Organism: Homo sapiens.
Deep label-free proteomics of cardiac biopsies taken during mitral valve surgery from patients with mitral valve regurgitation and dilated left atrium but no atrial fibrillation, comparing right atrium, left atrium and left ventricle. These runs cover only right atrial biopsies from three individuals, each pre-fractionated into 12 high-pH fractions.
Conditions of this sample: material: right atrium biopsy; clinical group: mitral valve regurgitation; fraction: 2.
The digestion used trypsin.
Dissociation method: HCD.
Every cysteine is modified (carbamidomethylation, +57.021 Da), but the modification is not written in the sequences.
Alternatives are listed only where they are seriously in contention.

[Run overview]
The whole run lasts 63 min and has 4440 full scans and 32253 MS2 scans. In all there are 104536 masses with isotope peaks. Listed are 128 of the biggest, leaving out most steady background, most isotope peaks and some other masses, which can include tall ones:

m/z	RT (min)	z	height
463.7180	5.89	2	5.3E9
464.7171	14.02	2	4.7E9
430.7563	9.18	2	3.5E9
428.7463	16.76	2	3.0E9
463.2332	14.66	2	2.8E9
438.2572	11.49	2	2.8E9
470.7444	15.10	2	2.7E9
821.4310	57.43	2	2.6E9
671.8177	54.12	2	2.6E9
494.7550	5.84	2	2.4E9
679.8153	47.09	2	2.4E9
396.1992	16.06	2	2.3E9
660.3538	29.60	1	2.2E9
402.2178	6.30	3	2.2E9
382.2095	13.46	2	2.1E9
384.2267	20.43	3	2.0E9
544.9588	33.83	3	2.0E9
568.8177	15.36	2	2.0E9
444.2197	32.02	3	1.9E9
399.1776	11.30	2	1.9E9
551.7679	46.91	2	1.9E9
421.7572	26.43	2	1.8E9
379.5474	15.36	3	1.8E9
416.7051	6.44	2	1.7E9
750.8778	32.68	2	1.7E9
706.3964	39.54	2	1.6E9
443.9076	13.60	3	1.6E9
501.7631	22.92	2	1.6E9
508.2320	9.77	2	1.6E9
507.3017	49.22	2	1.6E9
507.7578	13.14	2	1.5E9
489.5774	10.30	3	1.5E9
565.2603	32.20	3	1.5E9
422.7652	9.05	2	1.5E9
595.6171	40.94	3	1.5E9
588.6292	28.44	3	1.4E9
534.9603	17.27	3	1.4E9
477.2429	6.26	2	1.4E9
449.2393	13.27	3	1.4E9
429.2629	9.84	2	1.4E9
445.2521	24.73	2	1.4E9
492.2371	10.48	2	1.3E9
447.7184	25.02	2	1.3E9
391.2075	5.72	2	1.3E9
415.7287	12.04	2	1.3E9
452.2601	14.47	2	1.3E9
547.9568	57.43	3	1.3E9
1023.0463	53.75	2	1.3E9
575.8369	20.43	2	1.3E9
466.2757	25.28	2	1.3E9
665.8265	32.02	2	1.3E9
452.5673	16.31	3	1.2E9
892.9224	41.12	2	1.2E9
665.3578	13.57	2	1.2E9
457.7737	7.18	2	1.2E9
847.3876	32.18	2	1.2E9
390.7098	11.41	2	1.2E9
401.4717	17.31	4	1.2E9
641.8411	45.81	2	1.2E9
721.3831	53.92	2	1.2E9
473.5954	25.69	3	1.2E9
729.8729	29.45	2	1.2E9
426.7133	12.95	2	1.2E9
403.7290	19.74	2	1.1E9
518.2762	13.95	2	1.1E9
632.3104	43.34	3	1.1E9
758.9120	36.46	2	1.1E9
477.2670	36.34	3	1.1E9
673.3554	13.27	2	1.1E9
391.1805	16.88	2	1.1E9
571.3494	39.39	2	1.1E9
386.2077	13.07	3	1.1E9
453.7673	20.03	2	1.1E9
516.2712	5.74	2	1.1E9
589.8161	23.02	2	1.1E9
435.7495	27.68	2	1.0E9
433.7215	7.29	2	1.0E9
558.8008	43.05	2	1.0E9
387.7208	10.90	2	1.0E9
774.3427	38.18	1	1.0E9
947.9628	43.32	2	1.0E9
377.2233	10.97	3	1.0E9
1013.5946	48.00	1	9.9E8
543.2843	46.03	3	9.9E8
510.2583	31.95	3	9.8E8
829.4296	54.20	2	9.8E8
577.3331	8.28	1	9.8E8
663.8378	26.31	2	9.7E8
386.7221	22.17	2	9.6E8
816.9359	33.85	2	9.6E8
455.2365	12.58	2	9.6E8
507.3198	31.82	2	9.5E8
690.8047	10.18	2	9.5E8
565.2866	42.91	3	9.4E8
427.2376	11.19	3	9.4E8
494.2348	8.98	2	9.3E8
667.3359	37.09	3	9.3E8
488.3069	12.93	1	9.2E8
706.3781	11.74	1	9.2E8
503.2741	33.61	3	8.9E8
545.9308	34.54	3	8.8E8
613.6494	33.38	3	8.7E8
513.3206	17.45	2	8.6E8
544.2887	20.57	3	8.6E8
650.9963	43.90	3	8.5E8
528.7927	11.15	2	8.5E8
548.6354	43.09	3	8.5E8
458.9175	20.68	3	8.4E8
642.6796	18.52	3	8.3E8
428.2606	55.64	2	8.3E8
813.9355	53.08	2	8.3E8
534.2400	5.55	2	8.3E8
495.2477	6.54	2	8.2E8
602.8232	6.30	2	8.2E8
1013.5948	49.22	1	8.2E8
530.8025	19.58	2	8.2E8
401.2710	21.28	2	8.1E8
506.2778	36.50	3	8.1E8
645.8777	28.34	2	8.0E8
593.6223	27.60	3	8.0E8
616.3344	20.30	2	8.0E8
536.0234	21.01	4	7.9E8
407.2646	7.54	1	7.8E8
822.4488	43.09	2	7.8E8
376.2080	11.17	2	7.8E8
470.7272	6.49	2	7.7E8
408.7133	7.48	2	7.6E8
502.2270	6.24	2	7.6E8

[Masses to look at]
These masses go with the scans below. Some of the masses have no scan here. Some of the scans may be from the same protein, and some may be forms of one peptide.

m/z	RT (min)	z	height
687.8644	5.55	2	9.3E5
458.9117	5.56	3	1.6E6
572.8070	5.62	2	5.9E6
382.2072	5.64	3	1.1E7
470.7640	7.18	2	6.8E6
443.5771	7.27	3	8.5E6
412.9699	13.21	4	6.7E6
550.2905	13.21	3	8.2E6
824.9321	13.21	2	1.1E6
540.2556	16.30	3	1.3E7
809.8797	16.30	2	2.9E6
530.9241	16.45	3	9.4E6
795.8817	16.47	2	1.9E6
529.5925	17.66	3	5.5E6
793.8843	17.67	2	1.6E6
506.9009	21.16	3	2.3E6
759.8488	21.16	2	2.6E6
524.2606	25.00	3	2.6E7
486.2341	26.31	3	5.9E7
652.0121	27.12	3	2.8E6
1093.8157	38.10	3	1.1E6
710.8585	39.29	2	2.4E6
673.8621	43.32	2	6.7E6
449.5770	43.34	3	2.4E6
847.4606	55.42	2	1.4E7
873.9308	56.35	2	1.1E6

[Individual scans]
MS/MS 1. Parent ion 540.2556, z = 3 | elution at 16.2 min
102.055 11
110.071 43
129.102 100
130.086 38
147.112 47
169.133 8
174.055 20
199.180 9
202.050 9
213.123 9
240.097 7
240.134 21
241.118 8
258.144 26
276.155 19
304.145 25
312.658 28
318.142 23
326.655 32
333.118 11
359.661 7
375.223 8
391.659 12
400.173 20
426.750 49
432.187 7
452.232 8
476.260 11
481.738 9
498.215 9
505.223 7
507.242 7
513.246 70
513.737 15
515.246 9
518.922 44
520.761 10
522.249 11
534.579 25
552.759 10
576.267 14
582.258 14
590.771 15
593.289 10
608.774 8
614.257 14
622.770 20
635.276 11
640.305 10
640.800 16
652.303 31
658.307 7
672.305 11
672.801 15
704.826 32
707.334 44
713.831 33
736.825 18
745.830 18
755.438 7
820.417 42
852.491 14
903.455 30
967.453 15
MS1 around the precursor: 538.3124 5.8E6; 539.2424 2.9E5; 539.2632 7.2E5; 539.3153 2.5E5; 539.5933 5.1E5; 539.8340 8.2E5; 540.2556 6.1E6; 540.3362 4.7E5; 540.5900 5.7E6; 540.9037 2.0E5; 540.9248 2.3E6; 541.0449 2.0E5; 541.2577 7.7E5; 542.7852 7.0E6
Fragment matches: {"immonium E": 102.055, "immonium H": 110.071, "y1-18": 129.102, "y1-17": 130.086, "y1": 147.112, "b2-18": 240.134, "b2-17": 241.118, "b2": 258.144, "y2": 276.155, "b5-17^2": 318.142, "b5^2": 326.655, "internal NW(diox)": 333.118, "y3": 375.223, "b6-17^2": 391.659, "b6^2": 400.173, "internal NW(diox)V": 432.187, "b4-17": 498.215, "b8-17^2": 505.223, "b8^2": 513.737, "b4": 515.246, "prec-64^3": 518.922, "y8-64^2": 520.761, "prec-17^3": 534.579, "y8^2": 552.759, "y4-17": 576.267, "y4": 593.289, "b9-17^2": 614.257, "b9^2": 622.770, "b5-17": 635.276, "b5": 652.303, "b10^2": 672.305, "y10-17^2": 672.801, "y5": 707.334, "y11-64^2": 713.831, "b11^2": 736.825, "y11^2": 745.830, "y6": 820.417, "y7-64": 903.455, "y7": 967.453}
Top candidate: KEQEHM(ox)INW(diox)VEK
Assignment confidence: 0.90
From: ATP synthase peripheral stalk subunit b, mitochondrial (ATP5PB, P24539)

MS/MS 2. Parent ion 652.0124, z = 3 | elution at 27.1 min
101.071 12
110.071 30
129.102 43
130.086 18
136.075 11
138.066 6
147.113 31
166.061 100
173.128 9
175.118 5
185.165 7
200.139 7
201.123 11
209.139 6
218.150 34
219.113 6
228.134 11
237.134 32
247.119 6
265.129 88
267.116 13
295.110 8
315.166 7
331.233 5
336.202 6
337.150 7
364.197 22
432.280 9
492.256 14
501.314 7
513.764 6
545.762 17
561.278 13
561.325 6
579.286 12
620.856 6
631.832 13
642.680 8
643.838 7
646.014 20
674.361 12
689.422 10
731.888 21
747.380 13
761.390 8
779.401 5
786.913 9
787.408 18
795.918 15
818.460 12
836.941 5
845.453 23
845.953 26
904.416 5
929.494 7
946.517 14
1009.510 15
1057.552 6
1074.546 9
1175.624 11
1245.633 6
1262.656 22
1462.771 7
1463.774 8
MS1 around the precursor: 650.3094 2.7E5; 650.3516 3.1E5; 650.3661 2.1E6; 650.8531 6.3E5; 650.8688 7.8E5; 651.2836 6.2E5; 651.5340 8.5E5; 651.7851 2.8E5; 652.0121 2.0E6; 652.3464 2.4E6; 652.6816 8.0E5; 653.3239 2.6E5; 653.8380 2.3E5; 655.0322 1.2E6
Fragment matches: {"immonium Q": 101.071, "immonium H": 110.071, "y1-18": 129.102, "y1-17": 130.086, "a1": 138.066, "y1": 147.113, "b1": 166.061, "y2-18": 200.139, "y2-17": 201.123, "y2": 218.150, "internal VQ": 228.134, "a2": 237.134, "b2-18": 247.119, "b2": 265.129, "internal VQS": 315.166, "y3": 331.233, "a3": 336.202, "b3": 364.197, "y4": 432.280, "b4": 492.256, "b5-18": 561.278, "y5": 561.325, "b5": 579.286, "y11^2": 631.832, "prec-18^3": 646.014, "b6-18": 674.361, "y6": 689.422, "y13^2": 731.888, "b7-18": 761.390, "b7": 779.401, "y14-18^2": 786.913, "y14-17^2": 787.408, "y14^2": 795.918, "y7": 818.460, "y15-17^2": 836.941, "y15^2": 845.453, "y15^2 13C": 845.953, "y8-17": 929.494, "y8": 946.517, "y9-17": 1057.552, "y10": 1175.624, "y11-17": 1245.633, "y11": 1262.656, "y13": 1462.771, "y13 13C": 1463.774}
Top candidate: (fo)-HVVQSISTQQEKETIAK
Assignment confidence: 0.90
From: ATP synthase peripheral stalk subunit b, mitochondrial (ATP5PB, P24539)

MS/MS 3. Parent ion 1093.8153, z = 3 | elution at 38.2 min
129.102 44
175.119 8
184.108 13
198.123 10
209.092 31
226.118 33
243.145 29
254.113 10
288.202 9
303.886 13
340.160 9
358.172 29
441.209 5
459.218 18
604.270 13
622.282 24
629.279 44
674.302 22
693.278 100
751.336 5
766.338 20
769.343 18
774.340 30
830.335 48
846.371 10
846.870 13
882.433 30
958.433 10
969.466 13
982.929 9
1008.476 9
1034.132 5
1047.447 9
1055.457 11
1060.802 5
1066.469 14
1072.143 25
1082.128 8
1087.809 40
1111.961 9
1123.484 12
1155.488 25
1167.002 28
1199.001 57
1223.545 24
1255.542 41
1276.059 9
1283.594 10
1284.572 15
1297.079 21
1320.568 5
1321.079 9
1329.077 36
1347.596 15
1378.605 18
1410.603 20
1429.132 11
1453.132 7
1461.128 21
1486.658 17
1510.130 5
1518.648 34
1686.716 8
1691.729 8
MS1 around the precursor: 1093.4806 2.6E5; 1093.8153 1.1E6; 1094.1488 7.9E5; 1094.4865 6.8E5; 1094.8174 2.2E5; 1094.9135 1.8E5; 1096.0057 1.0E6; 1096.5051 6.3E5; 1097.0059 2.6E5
Fragment matches: {"y1": 175.119, "b2-17": 226.118, "b2": 243.145, "b3-18": 340.160, "b3": 358.172, "b4-18": 441.209, "b4": 459.218, "b5-18": 604.270, "b5": 622.282, "y5-64": 629.279, "y10^2": 674.302, "y5": 693.278, "b6-18": 751.336, "y6-64": 766.338, "b6": 769.343, "y6": 830.335, "y14^2": 846.371, "y14^2 13C": 846.870, "b7": 882.433, "y7": 958.433, "b8": 969.466, "y16^2": 982.929, "y8-64": 1008.476, "y17^2": 1047.447, "y8-17": 1055.457, "prec-64^3": 1072.143, "prec-17^3": 1087.809, "y18^2": 1111.961, "y19-64^2": 1123.484, "y19^2": 1155.488, "y20-64^2": 1167.002, "y20^2": 1199.001, "y21-64^2": 1223.545, "y21^2": 1255.542, "y10-64": 1283.594, "b22-18^2": 1284.572, "y22-64^2": 1297.079, "y22-17^2": 1320.568, "y22-17^2 13C": 1321.079, "y22^2": 1329.077, "y10": 1347.596, "y23-64^2": 1378.605, "y23^2": 1410.603, "y24-64^2": 1429.132, "y24^2": 1461.128, "y25-17^2": 1510.130, "y25^2": 1518.648, "y14": 1691.729}
Top candidate: NKDTYFLSSEECITAGDFQNKHPNM(ox)CR as its M+1 isotope
Assignment confidence: 0.90
Runners-up: NKDTYFLSSEECITAGDFQNKHP(ox)NMCR as its M+1 isotope (0.05)
From: Nuclear protein localization protein 4 homolog (NPLOC4, Q8TAT6)

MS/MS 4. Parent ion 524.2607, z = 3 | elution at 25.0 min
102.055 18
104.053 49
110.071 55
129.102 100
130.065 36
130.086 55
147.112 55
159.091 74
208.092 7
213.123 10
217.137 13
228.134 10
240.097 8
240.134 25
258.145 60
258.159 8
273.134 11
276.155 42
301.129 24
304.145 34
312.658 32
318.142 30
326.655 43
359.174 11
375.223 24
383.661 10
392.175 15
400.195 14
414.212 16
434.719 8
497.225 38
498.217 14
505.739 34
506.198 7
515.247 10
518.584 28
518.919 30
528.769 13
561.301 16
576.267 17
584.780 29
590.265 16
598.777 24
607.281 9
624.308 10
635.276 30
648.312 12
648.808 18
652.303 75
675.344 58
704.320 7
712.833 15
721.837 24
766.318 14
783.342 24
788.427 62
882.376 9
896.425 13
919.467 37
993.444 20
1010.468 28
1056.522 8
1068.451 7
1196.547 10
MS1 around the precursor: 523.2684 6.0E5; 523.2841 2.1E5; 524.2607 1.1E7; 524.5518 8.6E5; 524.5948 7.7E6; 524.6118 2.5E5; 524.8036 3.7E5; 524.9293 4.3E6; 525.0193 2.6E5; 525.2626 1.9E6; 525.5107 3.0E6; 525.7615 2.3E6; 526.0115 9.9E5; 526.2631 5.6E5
Relative to scan 1, this peptide measures about 47.98 Da lighter. Recurring here: that scan's b2, b4, b5, b5^2, y1, y2 and y3. Shifted by that mass, divided by the ion's charge: that scan's b9^2 to 598.777, b10^2 to 648.312, b11^2 to 712.833, y7 to 919.467, y8^2 to 528.769.
Fragment matches: {"immonium E": 102.055, "immonium M": 104.053, "immonium H": 110.071, "y1-18": 129.102, "y1-17": 130.086, "y1": 147.112, "immonium W": 159.091, "internal IN": 228.134, "b2-18": 240.134, "b2": 258.145, "internal NW-28": 273.134, "y2": 276.155, "internal NW": 301.129, "b5-17^2": 318.142, "b5^2": 326.655, "internal MIN": 359.174, "y3": 375.223, "b6-17^2": 383.661, "b6^2": 392.175, "internal NWV": 400.195, "internal INW": 414.212, "b8-17^2": 497.225, "b4-17": 498.217, "b8^2": 505.739, "b4": 515.247, "prec-17^3": 518.584, "prec-17^3 13C": 518.919, "y8^2": 528.769, "y4": 561.301, "y9-17^2": 584.780, "b9-17^2": 590.265, "b9^2": 598.777, "a5": 624.308, "b5-17": 635.276, "b10^2": 648.312, "y10-17^2": 648.808, "b5": 652.303, "y5": 675.344, "b11-17^2": 704.320, "b11^2": 712.833, "y11^2": 721.837, "b6-17": 766.318, "b6": 783.342, "y6": 788.427, "b7": 896.425, "y7": 919.467, "b8-17": 993.444, "b8": 1010.468, "y8": 1056.522, "b9": 1196.547}
Top candidate: KEQEHMINWVEK
Assignment confidence: 0.99
From: ATP synthase peripheral stalk subunit b, mitochondrial (ATP5PB, P24539)

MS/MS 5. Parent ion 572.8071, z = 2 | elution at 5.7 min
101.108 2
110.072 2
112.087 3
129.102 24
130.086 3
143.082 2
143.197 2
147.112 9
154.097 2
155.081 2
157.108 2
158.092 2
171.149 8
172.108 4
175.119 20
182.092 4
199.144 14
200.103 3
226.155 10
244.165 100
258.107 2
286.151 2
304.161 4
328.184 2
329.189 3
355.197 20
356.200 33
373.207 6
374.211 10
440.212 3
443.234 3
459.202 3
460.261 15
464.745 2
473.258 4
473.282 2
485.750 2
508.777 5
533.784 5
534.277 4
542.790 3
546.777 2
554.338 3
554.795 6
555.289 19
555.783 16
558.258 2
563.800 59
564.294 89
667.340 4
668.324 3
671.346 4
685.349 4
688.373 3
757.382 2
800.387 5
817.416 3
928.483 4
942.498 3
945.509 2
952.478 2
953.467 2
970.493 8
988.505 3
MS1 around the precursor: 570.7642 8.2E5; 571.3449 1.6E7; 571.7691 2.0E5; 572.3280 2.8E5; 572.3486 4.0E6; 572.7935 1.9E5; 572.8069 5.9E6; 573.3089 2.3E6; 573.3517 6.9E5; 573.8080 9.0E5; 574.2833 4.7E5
Fragment matches: {"immonium K": 101.108, "immonium R-17": 112.087, "y1-18": 157.108, "y1-17": 158.092, "a2": 172.108, "y1": 175.119, "b2-18": 182.092, "b2": 200.103, "y2-18": 286.151, "y2": 304.161, "b4-17": 440.212, "y3-17": 443.234, "y3": 460.261, "y7-17^2": 464.745, "y7^2": 473.258, "b8^2": 485.750, "y8^2": 508.777, "y4-17": 558.258, "prec-18^2": 563.800, "prec-17^2": 564.294, "b6-18": 667.340, "b6-17": 668.324, "y5-17": 671.346, "b6": 685.349, "y5": 688.373, "y6-17": 800.387, "y6": 817.416, "y7-17": 928.483, "a8": 942.498, "y7": 945.509, "b8-18": 952.478, "b8-17": 953.467, "b8": 970.493}
Top candidate: QAKELDRER
Assignment confidence: 0.99
From: MICOS complex subunit MIC19 (CHCHD3, Q9NX63)

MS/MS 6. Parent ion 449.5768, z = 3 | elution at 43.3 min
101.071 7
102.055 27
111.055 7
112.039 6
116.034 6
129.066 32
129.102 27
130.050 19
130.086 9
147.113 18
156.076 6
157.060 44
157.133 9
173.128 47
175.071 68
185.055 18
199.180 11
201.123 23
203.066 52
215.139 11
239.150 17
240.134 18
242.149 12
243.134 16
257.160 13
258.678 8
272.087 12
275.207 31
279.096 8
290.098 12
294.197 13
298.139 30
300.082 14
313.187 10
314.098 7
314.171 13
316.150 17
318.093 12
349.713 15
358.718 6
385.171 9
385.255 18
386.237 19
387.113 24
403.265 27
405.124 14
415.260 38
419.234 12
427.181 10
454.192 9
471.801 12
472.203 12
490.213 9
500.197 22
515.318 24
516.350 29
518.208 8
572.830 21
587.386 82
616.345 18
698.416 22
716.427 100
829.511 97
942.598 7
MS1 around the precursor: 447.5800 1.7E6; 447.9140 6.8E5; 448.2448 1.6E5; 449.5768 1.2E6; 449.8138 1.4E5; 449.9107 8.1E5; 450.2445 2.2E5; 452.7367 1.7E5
Fragment matches: {"immonium Q": 101.071, "immonium E": 102.055, "y1-18": 129.102, "y1-17": 130.086, "y1": 147.113, "internal SI-28": 173.128, "a2": 175.071, "b2-18": 185.055, "internal SI": 201.123, "b2": 203.066, "internal LE-28": 215.139, "internal IQ": 242.149, "internal LE": 243.134, "internal QK": 257.160, "y4^2": 258.678, "y2": 275.207, "a3": 290.098, "y5^2": 294.197, "internal DSI-18": 298.139, "b3-18": 300.082, "internal AIQ": 313.187, "internal LEA": 314.171, "internal DSI": 316.150, "b3": 318.093, "y6-18^2": 349.713, "y6^2": 358.718, "y3-18": 385.255, "y3-17": 386.237, "b4-18": 387.113, "y3": 403.265, "b4": 405.124, "y7^2": 415.260, "y8^2": 471.801, "a5": 490.213, "b5-18": 500.197, "y9^2": 515.318, "y4": 516.350, "b5": 518.208, "y10^2": 572.830, "y5": 587.386, "y11^2": 616.345, "y6-18": 698.416, "y6": 716.427, "y7": 829.511, "y8": 942.598}
Top candidate: N(deam)SDSILEAIQKK
Assignment confidence: 0.99
From: NADH dehydrogenase [ubiquinone] flavoprotein 2, mitochondrial (NDUFV2, P19404)

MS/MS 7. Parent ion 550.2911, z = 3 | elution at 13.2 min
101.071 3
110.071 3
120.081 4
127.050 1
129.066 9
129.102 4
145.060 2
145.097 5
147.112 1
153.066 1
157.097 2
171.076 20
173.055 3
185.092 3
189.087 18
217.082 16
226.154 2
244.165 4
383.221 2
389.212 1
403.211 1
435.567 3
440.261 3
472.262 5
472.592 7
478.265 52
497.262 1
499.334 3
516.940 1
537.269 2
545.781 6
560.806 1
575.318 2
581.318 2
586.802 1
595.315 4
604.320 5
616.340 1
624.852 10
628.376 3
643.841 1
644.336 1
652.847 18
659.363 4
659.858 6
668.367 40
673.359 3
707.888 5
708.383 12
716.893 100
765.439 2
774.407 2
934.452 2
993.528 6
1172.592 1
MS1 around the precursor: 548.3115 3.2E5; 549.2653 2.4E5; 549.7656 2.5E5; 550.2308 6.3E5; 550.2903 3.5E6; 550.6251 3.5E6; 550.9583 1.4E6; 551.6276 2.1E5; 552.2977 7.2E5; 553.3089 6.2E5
Fragment matches: {"immonium H": 110.071, "y1-18": 129.102, "y1": 147.112, "internal PS-28": 157.097, "internal PS": 185.092, "a2": 189.087, "b2": 217.082, "y2-18": 226.154, "y2": 244.165, "y6^2": 383.221, "internal PSVR": 440.261, "y12^3": 478.265, "y8^2": 497.262, "y4": 499.334, "y9^2": 575.318, "y10-17^2": 616.340, "y10^2": 624.852, "y5": 628.376, "y11-18^2": 659.363, "y11-17^2": 659.858, "y11^2": 668.367, "y12-18^2": 707.888, "y12-17^2": 708.383, "y12^2": 716.893, "y6": 765.439, "y13^2": 774.407, "y8": 993.528}
Top candidate: TDPSVRPMHERVPK
Assignment confidence: 0.99
From: OCIA domain-containing protein 1 (OCIAD1, Q9NX40)

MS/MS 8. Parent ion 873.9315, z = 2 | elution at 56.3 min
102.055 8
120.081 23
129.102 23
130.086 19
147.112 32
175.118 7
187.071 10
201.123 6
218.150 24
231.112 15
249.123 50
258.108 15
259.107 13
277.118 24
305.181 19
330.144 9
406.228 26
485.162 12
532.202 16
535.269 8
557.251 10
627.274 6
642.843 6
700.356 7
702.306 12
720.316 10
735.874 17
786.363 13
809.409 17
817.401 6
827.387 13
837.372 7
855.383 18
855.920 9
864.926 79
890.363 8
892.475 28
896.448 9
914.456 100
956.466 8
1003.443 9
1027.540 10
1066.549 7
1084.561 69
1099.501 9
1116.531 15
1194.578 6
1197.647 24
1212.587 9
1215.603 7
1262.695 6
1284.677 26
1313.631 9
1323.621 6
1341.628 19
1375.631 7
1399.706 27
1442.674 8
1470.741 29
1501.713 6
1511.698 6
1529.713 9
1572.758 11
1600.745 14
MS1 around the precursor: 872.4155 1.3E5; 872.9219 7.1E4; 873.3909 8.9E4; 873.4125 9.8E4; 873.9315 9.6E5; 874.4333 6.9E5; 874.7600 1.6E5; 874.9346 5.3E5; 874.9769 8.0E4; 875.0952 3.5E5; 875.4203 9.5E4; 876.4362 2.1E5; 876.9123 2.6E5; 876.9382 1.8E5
Fragment matches: none made
Top candidate: no reliable match

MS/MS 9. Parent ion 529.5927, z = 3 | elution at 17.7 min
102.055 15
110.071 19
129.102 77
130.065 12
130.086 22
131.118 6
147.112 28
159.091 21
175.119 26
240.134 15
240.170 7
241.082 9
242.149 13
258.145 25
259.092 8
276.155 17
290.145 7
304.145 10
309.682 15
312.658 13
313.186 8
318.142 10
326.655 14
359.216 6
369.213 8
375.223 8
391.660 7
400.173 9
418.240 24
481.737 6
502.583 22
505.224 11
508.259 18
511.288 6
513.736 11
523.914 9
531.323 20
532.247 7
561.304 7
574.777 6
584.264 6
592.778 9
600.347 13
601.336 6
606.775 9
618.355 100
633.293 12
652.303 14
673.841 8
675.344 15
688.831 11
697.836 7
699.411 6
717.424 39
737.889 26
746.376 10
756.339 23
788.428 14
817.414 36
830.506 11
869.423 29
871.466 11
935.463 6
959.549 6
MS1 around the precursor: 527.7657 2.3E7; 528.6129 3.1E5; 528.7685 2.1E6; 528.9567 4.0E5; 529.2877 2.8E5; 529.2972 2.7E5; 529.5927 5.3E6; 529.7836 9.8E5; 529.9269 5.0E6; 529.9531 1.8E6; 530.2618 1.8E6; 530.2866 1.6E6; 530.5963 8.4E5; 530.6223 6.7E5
Relative to scan 4, this peptide measures about 16.00 Da heavier. Shared peaks include that scan's b5, b5^2, y1, y2, y3, y4, y5 and y6. Moved by the same mass, divided by the ion's charge: scan 4's b6^2 to 400.173, b8^2 to 513.736, b9^2 to 606.775, y7 to 935.463.
Fragment matches: {"immonium E": 102.055, "immonium H": 110.071, "y1-18": 129.102, "y1-17": 130.086, "y1": 147.112, "immonium W": 159.091, "b2-18": 240.134, "b2": 258.145, "y2": 276.155, "b5-17^2": 318.142, "b5^2": 326.655, "y3": 375.223, "b6-17^2": 391.660, "b6^2": 400.173, "b8-17^2": 505.224, "prec-64^3": 508.259, "b8^2": 513.736, "prec-17^3": 523.914, "y4": 561.304, "y9-17^2": 592.778, "b9^2": 606.775, "b5": 652.303, "y5": 675.344, "y6": 788.428, "y7-64": 871.466, "y7": 935.463}
Top candidate: KEQEHM(ox)INWVEK
Assignment confidence: 0.99
From: ATP synthase peripheral stalk subunit b, mitochondrial (ATP5PB, P24539)

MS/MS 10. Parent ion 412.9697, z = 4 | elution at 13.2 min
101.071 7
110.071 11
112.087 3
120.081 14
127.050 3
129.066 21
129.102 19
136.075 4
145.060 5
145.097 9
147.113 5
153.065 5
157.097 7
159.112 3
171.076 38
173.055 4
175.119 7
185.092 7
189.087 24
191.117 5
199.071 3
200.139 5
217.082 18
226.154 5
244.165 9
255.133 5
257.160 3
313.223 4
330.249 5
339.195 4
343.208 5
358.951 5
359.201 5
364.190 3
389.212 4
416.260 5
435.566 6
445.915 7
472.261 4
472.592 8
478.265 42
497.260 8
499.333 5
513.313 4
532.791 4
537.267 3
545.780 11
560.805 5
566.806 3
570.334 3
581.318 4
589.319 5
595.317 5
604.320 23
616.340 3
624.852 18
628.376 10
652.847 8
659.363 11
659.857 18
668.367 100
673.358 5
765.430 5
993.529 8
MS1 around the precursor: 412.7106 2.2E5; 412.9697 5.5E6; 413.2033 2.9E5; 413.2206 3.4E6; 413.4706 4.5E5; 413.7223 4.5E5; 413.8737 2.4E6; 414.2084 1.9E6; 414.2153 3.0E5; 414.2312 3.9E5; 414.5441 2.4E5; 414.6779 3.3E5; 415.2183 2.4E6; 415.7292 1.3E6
Same neutral mass as scan 7, in a different charge state and at about the same time. Shared peaks include scan 7's y2, y4, y5, y6, y8, y10^2, y11^2 and y12^3.
Fragment matches: {"immonium H": 110.071, "immonium R-17": 112.087, "y1-18": 129.102, "y1": 147.113, "internal PS-28": 157.097, "internal PS": 185.092, "a2": 189.087, "b2-18": 199.071, "b2": 217.082, "y2-18": 226.154, "y2": 244.165, "internal SVR": 343.208, "y12^4": 358.951, "y12^4 13C": 359.201, "y11^3": 445.915, "y12^3": 478.265, "y4": 499.333, "y9-17^2": 566.806, "y10-17^2": 616.340, "y10^2": 624.852, "y5": 628.376, "y11-18^2": 659.363, "y11-17^2": 659.857, "y11^2": 668.367, "y6": 765.430, "y8": 993.529}
Top candidate: TDPSVRPMHERVPK
Assignment confidence: 0.99
From: OCIA domain-containing protein 1 (OCIAD1, Q9NX40)

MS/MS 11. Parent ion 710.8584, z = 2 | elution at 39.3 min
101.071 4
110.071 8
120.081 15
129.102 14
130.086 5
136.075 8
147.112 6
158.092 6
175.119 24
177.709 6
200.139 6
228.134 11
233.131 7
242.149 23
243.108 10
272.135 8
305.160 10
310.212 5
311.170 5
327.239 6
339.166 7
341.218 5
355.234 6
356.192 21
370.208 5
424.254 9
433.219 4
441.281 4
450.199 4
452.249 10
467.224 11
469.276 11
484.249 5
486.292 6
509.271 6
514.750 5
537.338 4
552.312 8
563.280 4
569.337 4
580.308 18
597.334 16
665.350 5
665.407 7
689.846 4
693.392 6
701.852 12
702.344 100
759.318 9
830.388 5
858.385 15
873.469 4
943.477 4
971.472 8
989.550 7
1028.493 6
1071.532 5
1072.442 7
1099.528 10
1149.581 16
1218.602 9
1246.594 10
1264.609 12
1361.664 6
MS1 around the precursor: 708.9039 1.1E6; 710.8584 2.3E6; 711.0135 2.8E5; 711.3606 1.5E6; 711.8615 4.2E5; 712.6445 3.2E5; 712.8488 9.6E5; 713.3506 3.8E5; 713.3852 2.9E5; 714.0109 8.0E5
Fragment matches: {"immonium F": 120.081, "y1-17": 158.092, "y1": 175.119, "internal AAV": 242.149, "b2": 272.135, "y2-17": 305.160, "internal AVLG": 341.218, "internal AAVL": 355.234, "y4-17": 433.219, "b11^2": 514.750, "prec-18^2": 701.852, "prec-17^2": 702.344, "b8": 759.318, "a9": 830.388, "b9": 858.385, "a10": 943.477, "b10": 971.472, "y11": 989.550, "b11": 1028.493, "a12": 1071.532, "b12": 1099.528, "y12": 1149.581, "a13": 1218.602, "b13": 1246.594, "y13": 1264.609}
Top candidate: RDCGGAAAVLGAFR
Assignment confidence: 0.99
From: Probable aminopeptidase NPEPL1 (NPEPL1, Q8NDH3)

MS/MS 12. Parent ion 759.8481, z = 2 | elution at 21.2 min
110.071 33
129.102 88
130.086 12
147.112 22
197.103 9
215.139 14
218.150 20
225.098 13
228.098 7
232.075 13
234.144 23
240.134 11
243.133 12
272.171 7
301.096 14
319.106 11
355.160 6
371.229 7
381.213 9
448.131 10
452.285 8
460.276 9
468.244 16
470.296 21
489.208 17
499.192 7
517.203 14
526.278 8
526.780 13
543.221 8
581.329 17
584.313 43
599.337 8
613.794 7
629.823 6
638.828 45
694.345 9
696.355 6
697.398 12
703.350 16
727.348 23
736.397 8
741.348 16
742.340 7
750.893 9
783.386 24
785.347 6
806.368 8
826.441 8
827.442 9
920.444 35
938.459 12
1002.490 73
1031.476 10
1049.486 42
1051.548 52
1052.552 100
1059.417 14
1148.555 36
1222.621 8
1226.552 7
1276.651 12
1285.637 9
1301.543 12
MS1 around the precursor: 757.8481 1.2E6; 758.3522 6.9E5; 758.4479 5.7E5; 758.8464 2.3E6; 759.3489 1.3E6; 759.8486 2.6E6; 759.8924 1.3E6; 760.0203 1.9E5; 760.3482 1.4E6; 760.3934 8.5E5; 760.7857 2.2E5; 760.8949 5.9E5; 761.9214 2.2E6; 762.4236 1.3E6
Fragment matches: {"immonium H": 110.071, "y1-18": 129.102, "y1-17": 130.086, "y1": 147.112, "y2": 218.150, "y4": 460.276, "a4": 489.208, "b4-18": 499.192, "b4": 517.203, "y11^2": 613.794, "y7": 806.368, "y9": 1002.490, "b9": 1059.417, "b11": 1301.543}
Top candidate: YESHPVCADLQ(deam)AK
Assignment confidence: 0.98
From: MICOS complex subunit MIC19 (CHCHD3, Q9NX63)

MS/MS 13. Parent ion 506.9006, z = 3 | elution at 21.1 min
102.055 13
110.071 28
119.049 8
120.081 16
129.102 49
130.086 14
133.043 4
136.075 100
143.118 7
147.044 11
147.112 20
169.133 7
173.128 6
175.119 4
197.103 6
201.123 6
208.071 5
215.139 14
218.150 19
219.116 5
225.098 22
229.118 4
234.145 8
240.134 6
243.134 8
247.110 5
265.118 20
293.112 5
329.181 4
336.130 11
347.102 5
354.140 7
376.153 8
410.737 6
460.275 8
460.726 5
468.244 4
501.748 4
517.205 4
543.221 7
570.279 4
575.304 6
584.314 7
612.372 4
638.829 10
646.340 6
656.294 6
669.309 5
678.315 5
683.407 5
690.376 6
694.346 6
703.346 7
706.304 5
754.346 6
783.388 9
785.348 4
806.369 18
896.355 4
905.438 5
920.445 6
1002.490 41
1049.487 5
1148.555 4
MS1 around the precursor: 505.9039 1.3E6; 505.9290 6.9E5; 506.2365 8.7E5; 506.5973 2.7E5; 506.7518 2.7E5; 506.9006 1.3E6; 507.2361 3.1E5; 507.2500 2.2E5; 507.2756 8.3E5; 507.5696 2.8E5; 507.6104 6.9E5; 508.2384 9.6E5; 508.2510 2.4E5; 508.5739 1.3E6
Same neutral mass as scan 12, in a different charge state and at about the same time. Recurring here: that scan's b4, y1, y2, y4, y7 and y9.
Fragment matches: {"immonium E": 102.055, "immonium H": 110.071, "y1-18": 129.102, "y1-17": 130.086, "immonium C(cam)": 133.043, "immonium Y": 136.075, "y1": 147.112, "internal SH-28": 197.103, "y2-17": 201.123, "internal LQ(deam)-28": 215.139, "y2": 218.150, "internal SH": 225.098, "internal DL": 229.118, "internal LQ(deam)": 243.134, "a2": 265.118, "b2": 293.112, "y3-18": 329.181, "internal ESH-18": 336.130, "internal CAD": 347.102, "internal ESH": 354.140, "y4": 460.275, "y9^2": 501.748, "b4": 517.205, "internal PVCAD": 543.221, "y10^2": 570.279, "y5": 575.304, "y6": 646.340, "y12-18^2": 669.309, "y12^2": 678.315, "y7": 806.369, "y8": 905.438, "y9": 1002.490}
Top candidate: YESHPVCADLQ(deam)AK
Assignment confidence: 0.95
From: MICOS complex subunit MIC19 (CHCHD3, Q9NX63)

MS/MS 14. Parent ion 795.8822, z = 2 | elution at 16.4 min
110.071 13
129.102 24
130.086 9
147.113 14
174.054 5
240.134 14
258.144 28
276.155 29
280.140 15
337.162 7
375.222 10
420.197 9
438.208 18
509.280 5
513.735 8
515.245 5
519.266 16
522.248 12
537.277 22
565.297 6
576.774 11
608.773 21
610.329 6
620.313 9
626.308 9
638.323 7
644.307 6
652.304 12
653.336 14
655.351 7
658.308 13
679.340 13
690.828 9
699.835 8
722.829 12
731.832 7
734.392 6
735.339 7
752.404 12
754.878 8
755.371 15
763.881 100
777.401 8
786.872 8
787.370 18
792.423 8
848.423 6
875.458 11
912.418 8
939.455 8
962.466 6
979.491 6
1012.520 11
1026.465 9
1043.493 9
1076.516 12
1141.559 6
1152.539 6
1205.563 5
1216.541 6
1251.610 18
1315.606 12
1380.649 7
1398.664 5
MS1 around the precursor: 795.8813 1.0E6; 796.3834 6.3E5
Compared with scan 9, the neutral mass is about 3.99 Da heavier. The peaks in common include that scan's b2, b5, b8^2, y1, y2 and y3. Shifted by that mass, divided by the ion's charge: that scan's b9^2 to 608.773, y4 to 565.297, y5 to 679.340, y6 to 792.423, y7 to 939.455.
Fragment matches: {"immonium H": 110.071, "y1-18": 129.102, "y1-17": 130.086, "y1": 147.113, "b2-18": 240.134, "b2": 258.144, "y2": 276.155, "y3": 375.222, "b8^2": 513.735, "b4": 515.245, "y4": 565.297, "b9^2": 608.773, "b5": 652.304, "b10^2": 658.308, "y5": 679.340, "y11-64^2": 699.835, "b11^2": 722.829, "y11^2": 731.832, "b6-64": 735.339, "prec-64^2": 763.881, "prec-18^2": 786.872, "prec-17^2": 787.370, "y6": 792.423, "b7-64": 848.423, "y7-64": 875.458, "b7": 912.418, "y7": 939.455, "b8-64": 962.466, "y8-64": 1012.520, "b8": 1026.465, "y8": 1076.516, "y9-64": 1141.559, "b9-64": 1152.539, "y9": 1205.563, "b9": 1216.541, "b10-64": 1251.610, "b10": 1315.606, "b11-64": 1380.649, "y11-64": 1398.664}
Top candidate: KEQEHM(ox)INW(kyn)VEK
Assignment confidence: 0.90
From: ATP synthase peripheral stalk subunit b, mitochondrial (ATP5PB, P24539)

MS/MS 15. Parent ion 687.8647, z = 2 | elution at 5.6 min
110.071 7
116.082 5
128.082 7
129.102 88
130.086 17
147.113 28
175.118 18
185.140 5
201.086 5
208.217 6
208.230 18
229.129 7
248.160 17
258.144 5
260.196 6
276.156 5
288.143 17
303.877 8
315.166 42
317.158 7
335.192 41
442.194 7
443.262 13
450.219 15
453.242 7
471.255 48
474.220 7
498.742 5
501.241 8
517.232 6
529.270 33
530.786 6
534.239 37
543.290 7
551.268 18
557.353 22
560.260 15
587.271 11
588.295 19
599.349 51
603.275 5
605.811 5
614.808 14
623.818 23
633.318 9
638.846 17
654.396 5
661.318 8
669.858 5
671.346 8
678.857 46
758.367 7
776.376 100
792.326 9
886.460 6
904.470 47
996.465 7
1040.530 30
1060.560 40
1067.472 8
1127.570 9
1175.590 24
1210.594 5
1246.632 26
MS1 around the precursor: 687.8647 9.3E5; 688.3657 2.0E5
Fragment matches: {"y1-18": 129.102, "y1-17": 130.086, "y1": 147.113, "y2": 248.160, "b3": 315.166, "y3": 335.192, "internal PQTN(deam)": 442.194, "a5": 443.262, "y4": 450.219, "b5-18": 453.242, "b5": 471.255, "y10^2": 530.786, "y5-17": 534.239, "y5": 551.268, "y11^2": 588.295, "b6": 599.349, "b12-18^2": 605.811, "b12^2": 614.808, "y12^2": 623.818, "y6-18": 661.318, "prec-18^2": 678.857, "y7-18": 758.367, "y7": 776.376, "y8-18": 886.460, "y8": 904.470, "b10": 1040.530, "y10": 1060.560, "b11": 1127.570, "y11": 1175.590, "b12-18": 1210.594, "y12": 1246.632}
Top candidate: KADGVKPQTN(deam)STK
Assignment confidence: 0.99
From: Calcium/calmodulin-dependent protein kinase type II subunit beta (CAMK2B, Q13554)

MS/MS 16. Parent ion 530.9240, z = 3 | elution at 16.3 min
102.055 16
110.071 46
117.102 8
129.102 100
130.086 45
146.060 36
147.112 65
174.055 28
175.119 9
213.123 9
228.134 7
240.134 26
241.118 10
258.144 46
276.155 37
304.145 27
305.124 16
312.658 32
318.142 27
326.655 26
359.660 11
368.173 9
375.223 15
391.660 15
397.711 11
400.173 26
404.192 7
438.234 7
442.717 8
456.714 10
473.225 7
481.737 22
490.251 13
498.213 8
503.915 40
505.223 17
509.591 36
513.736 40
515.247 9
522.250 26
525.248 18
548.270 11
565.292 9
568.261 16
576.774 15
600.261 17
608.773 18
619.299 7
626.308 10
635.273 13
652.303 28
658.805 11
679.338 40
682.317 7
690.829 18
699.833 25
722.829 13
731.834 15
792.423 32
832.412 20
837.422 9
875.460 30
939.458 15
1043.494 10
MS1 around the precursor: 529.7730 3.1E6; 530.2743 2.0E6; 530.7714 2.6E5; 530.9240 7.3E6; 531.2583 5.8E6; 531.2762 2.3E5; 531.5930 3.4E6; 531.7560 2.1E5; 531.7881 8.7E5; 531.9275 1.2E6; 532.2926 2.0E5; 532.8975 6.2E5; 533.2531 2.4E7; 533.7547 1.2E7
The same neutral mass as scan 14, in a different charge state and at about the same time. Shared peaks include that scan's y1, y2, y3, y4, y5, y6, y7 and y11^2.
Fragment matches: {"immonium E": 102.055, "immonium H": 110.071, "y1-18": 129.102, "y1-17": 130.086, "y1": 147.112, "internal IN": 228.134, "b2-18": 240.134, "b2-17": 241.118, "b2": 258.144, "y2": 276.155, "internal NW(kyn)": 305.124, "b5-17^2": 318.142, "b5^2": 326.655, "y3": 375.223, "b6-17^2": 391.660, "b6^2": 400.173, "internal NW(kyn)V": 404.192, "b7^2": 456.714, "b8-17^2": 505.223, "prec-64^3": 509.591, "b8^2": 513.736, "b4": 515.247, "prec-17^3": 525.248, "y4-17": 548.270, "y4": 565.292, "b9-17^2": 600.261, "b9^2": 608.773, "b5-17": 635.273, "b5": 652.303, "y10-17^2": 658.805, "y5": 679.338, "y11-64^2": 699.833, "b11^2": 722.829, "y11^2": 731.834, "y6": 792.423, "y7-64": 875.460, "y7": 939.458}
Top candidate: KEQEHM(ox)INW(kyn)VEK
Assignment confidence: 0.90
From: ATP synthase peripheral stalk subunit b, mitochondrial (ATP5PB, P24539)

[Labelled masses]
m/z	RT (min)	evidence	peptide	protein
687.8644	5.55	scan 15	KADGVKPQTN(deam)STK	CAMK2B
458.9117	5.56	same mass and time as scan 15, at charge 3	KADGVKPQTN(deam)STK	CAMK2B
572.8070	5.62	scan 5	QAKELDRER	CHCHD3
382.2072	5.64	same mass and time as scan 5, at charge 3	QAKELDRER	CHCHD3
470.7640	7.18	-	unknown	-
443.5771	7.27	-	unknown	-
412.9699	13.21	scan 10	TDPSVRPMHERVPK	OCIAD1
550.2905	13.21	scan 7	TDPSVRPMHERVPK	OCIAD1
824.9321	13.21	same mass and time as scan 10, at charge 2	TDPSVRPMHERVPK	OCIAD1
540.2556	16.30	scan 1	KEQEHM(ox)INW(diox)VEK	ATP5PB
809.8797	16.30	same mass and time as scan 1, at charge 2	KEQEHM(ox)INW(diox)VEK	ATP5PB
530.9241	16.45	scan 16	KEQEHM(ox)INW(kyn)VEK	ATP5PB
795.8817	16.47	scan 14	KEQEHM(ox)INW(kyn)VEK	ATP5PB
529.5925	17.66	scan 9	KEQEHM(ox)INWVEK	ATP5PB
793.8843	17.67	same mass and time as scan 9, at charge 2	KEQEHM(ox)INWVEK	ATP5PB
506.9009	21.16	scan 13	YESHPVCADLQ(deam)AK	CHCHD3
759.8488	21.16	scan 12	YESHPVCADLQ(deam)AK	CHCHD3
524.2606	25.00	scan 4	KEQEHMINWVEK	ATP5PB
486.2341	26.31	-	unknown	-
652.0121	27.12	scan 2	(fo)-HVVQSISTQQEKETIAK	ATP5PB
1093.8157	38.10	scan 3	NKDTYFLSSEECITAGDFQNKHPNM(ox)CR as its M+1 isotope (site uncertain)	NPLOC4
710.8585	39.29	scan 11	RDCGGAAAVLGAFR	NPEPL1
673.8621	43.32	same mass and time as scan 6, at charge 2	N(deam)SDSILEAIQKK	NDUFV2
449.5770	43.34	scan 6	N(deam)SDSILEAIQKK	NDUFV2
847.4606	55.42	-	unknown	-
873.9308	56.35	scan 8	unknown	-

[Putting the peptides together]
- Scans 1, 2, 4, 9, 14 and 16: 2 peptides of ATP synthase peripheral stalk subunit b, mitochondrial (ATP5PB, P24539). These scans cover residues 210-238 of its 256 residues.
- Scans 5, 12 and 13: 2 peptides of MICOS complex subunit MIC19 (CHCHD3, Q9NX63). These scans cover residues 87-95 and 177-189 of its 227 residues.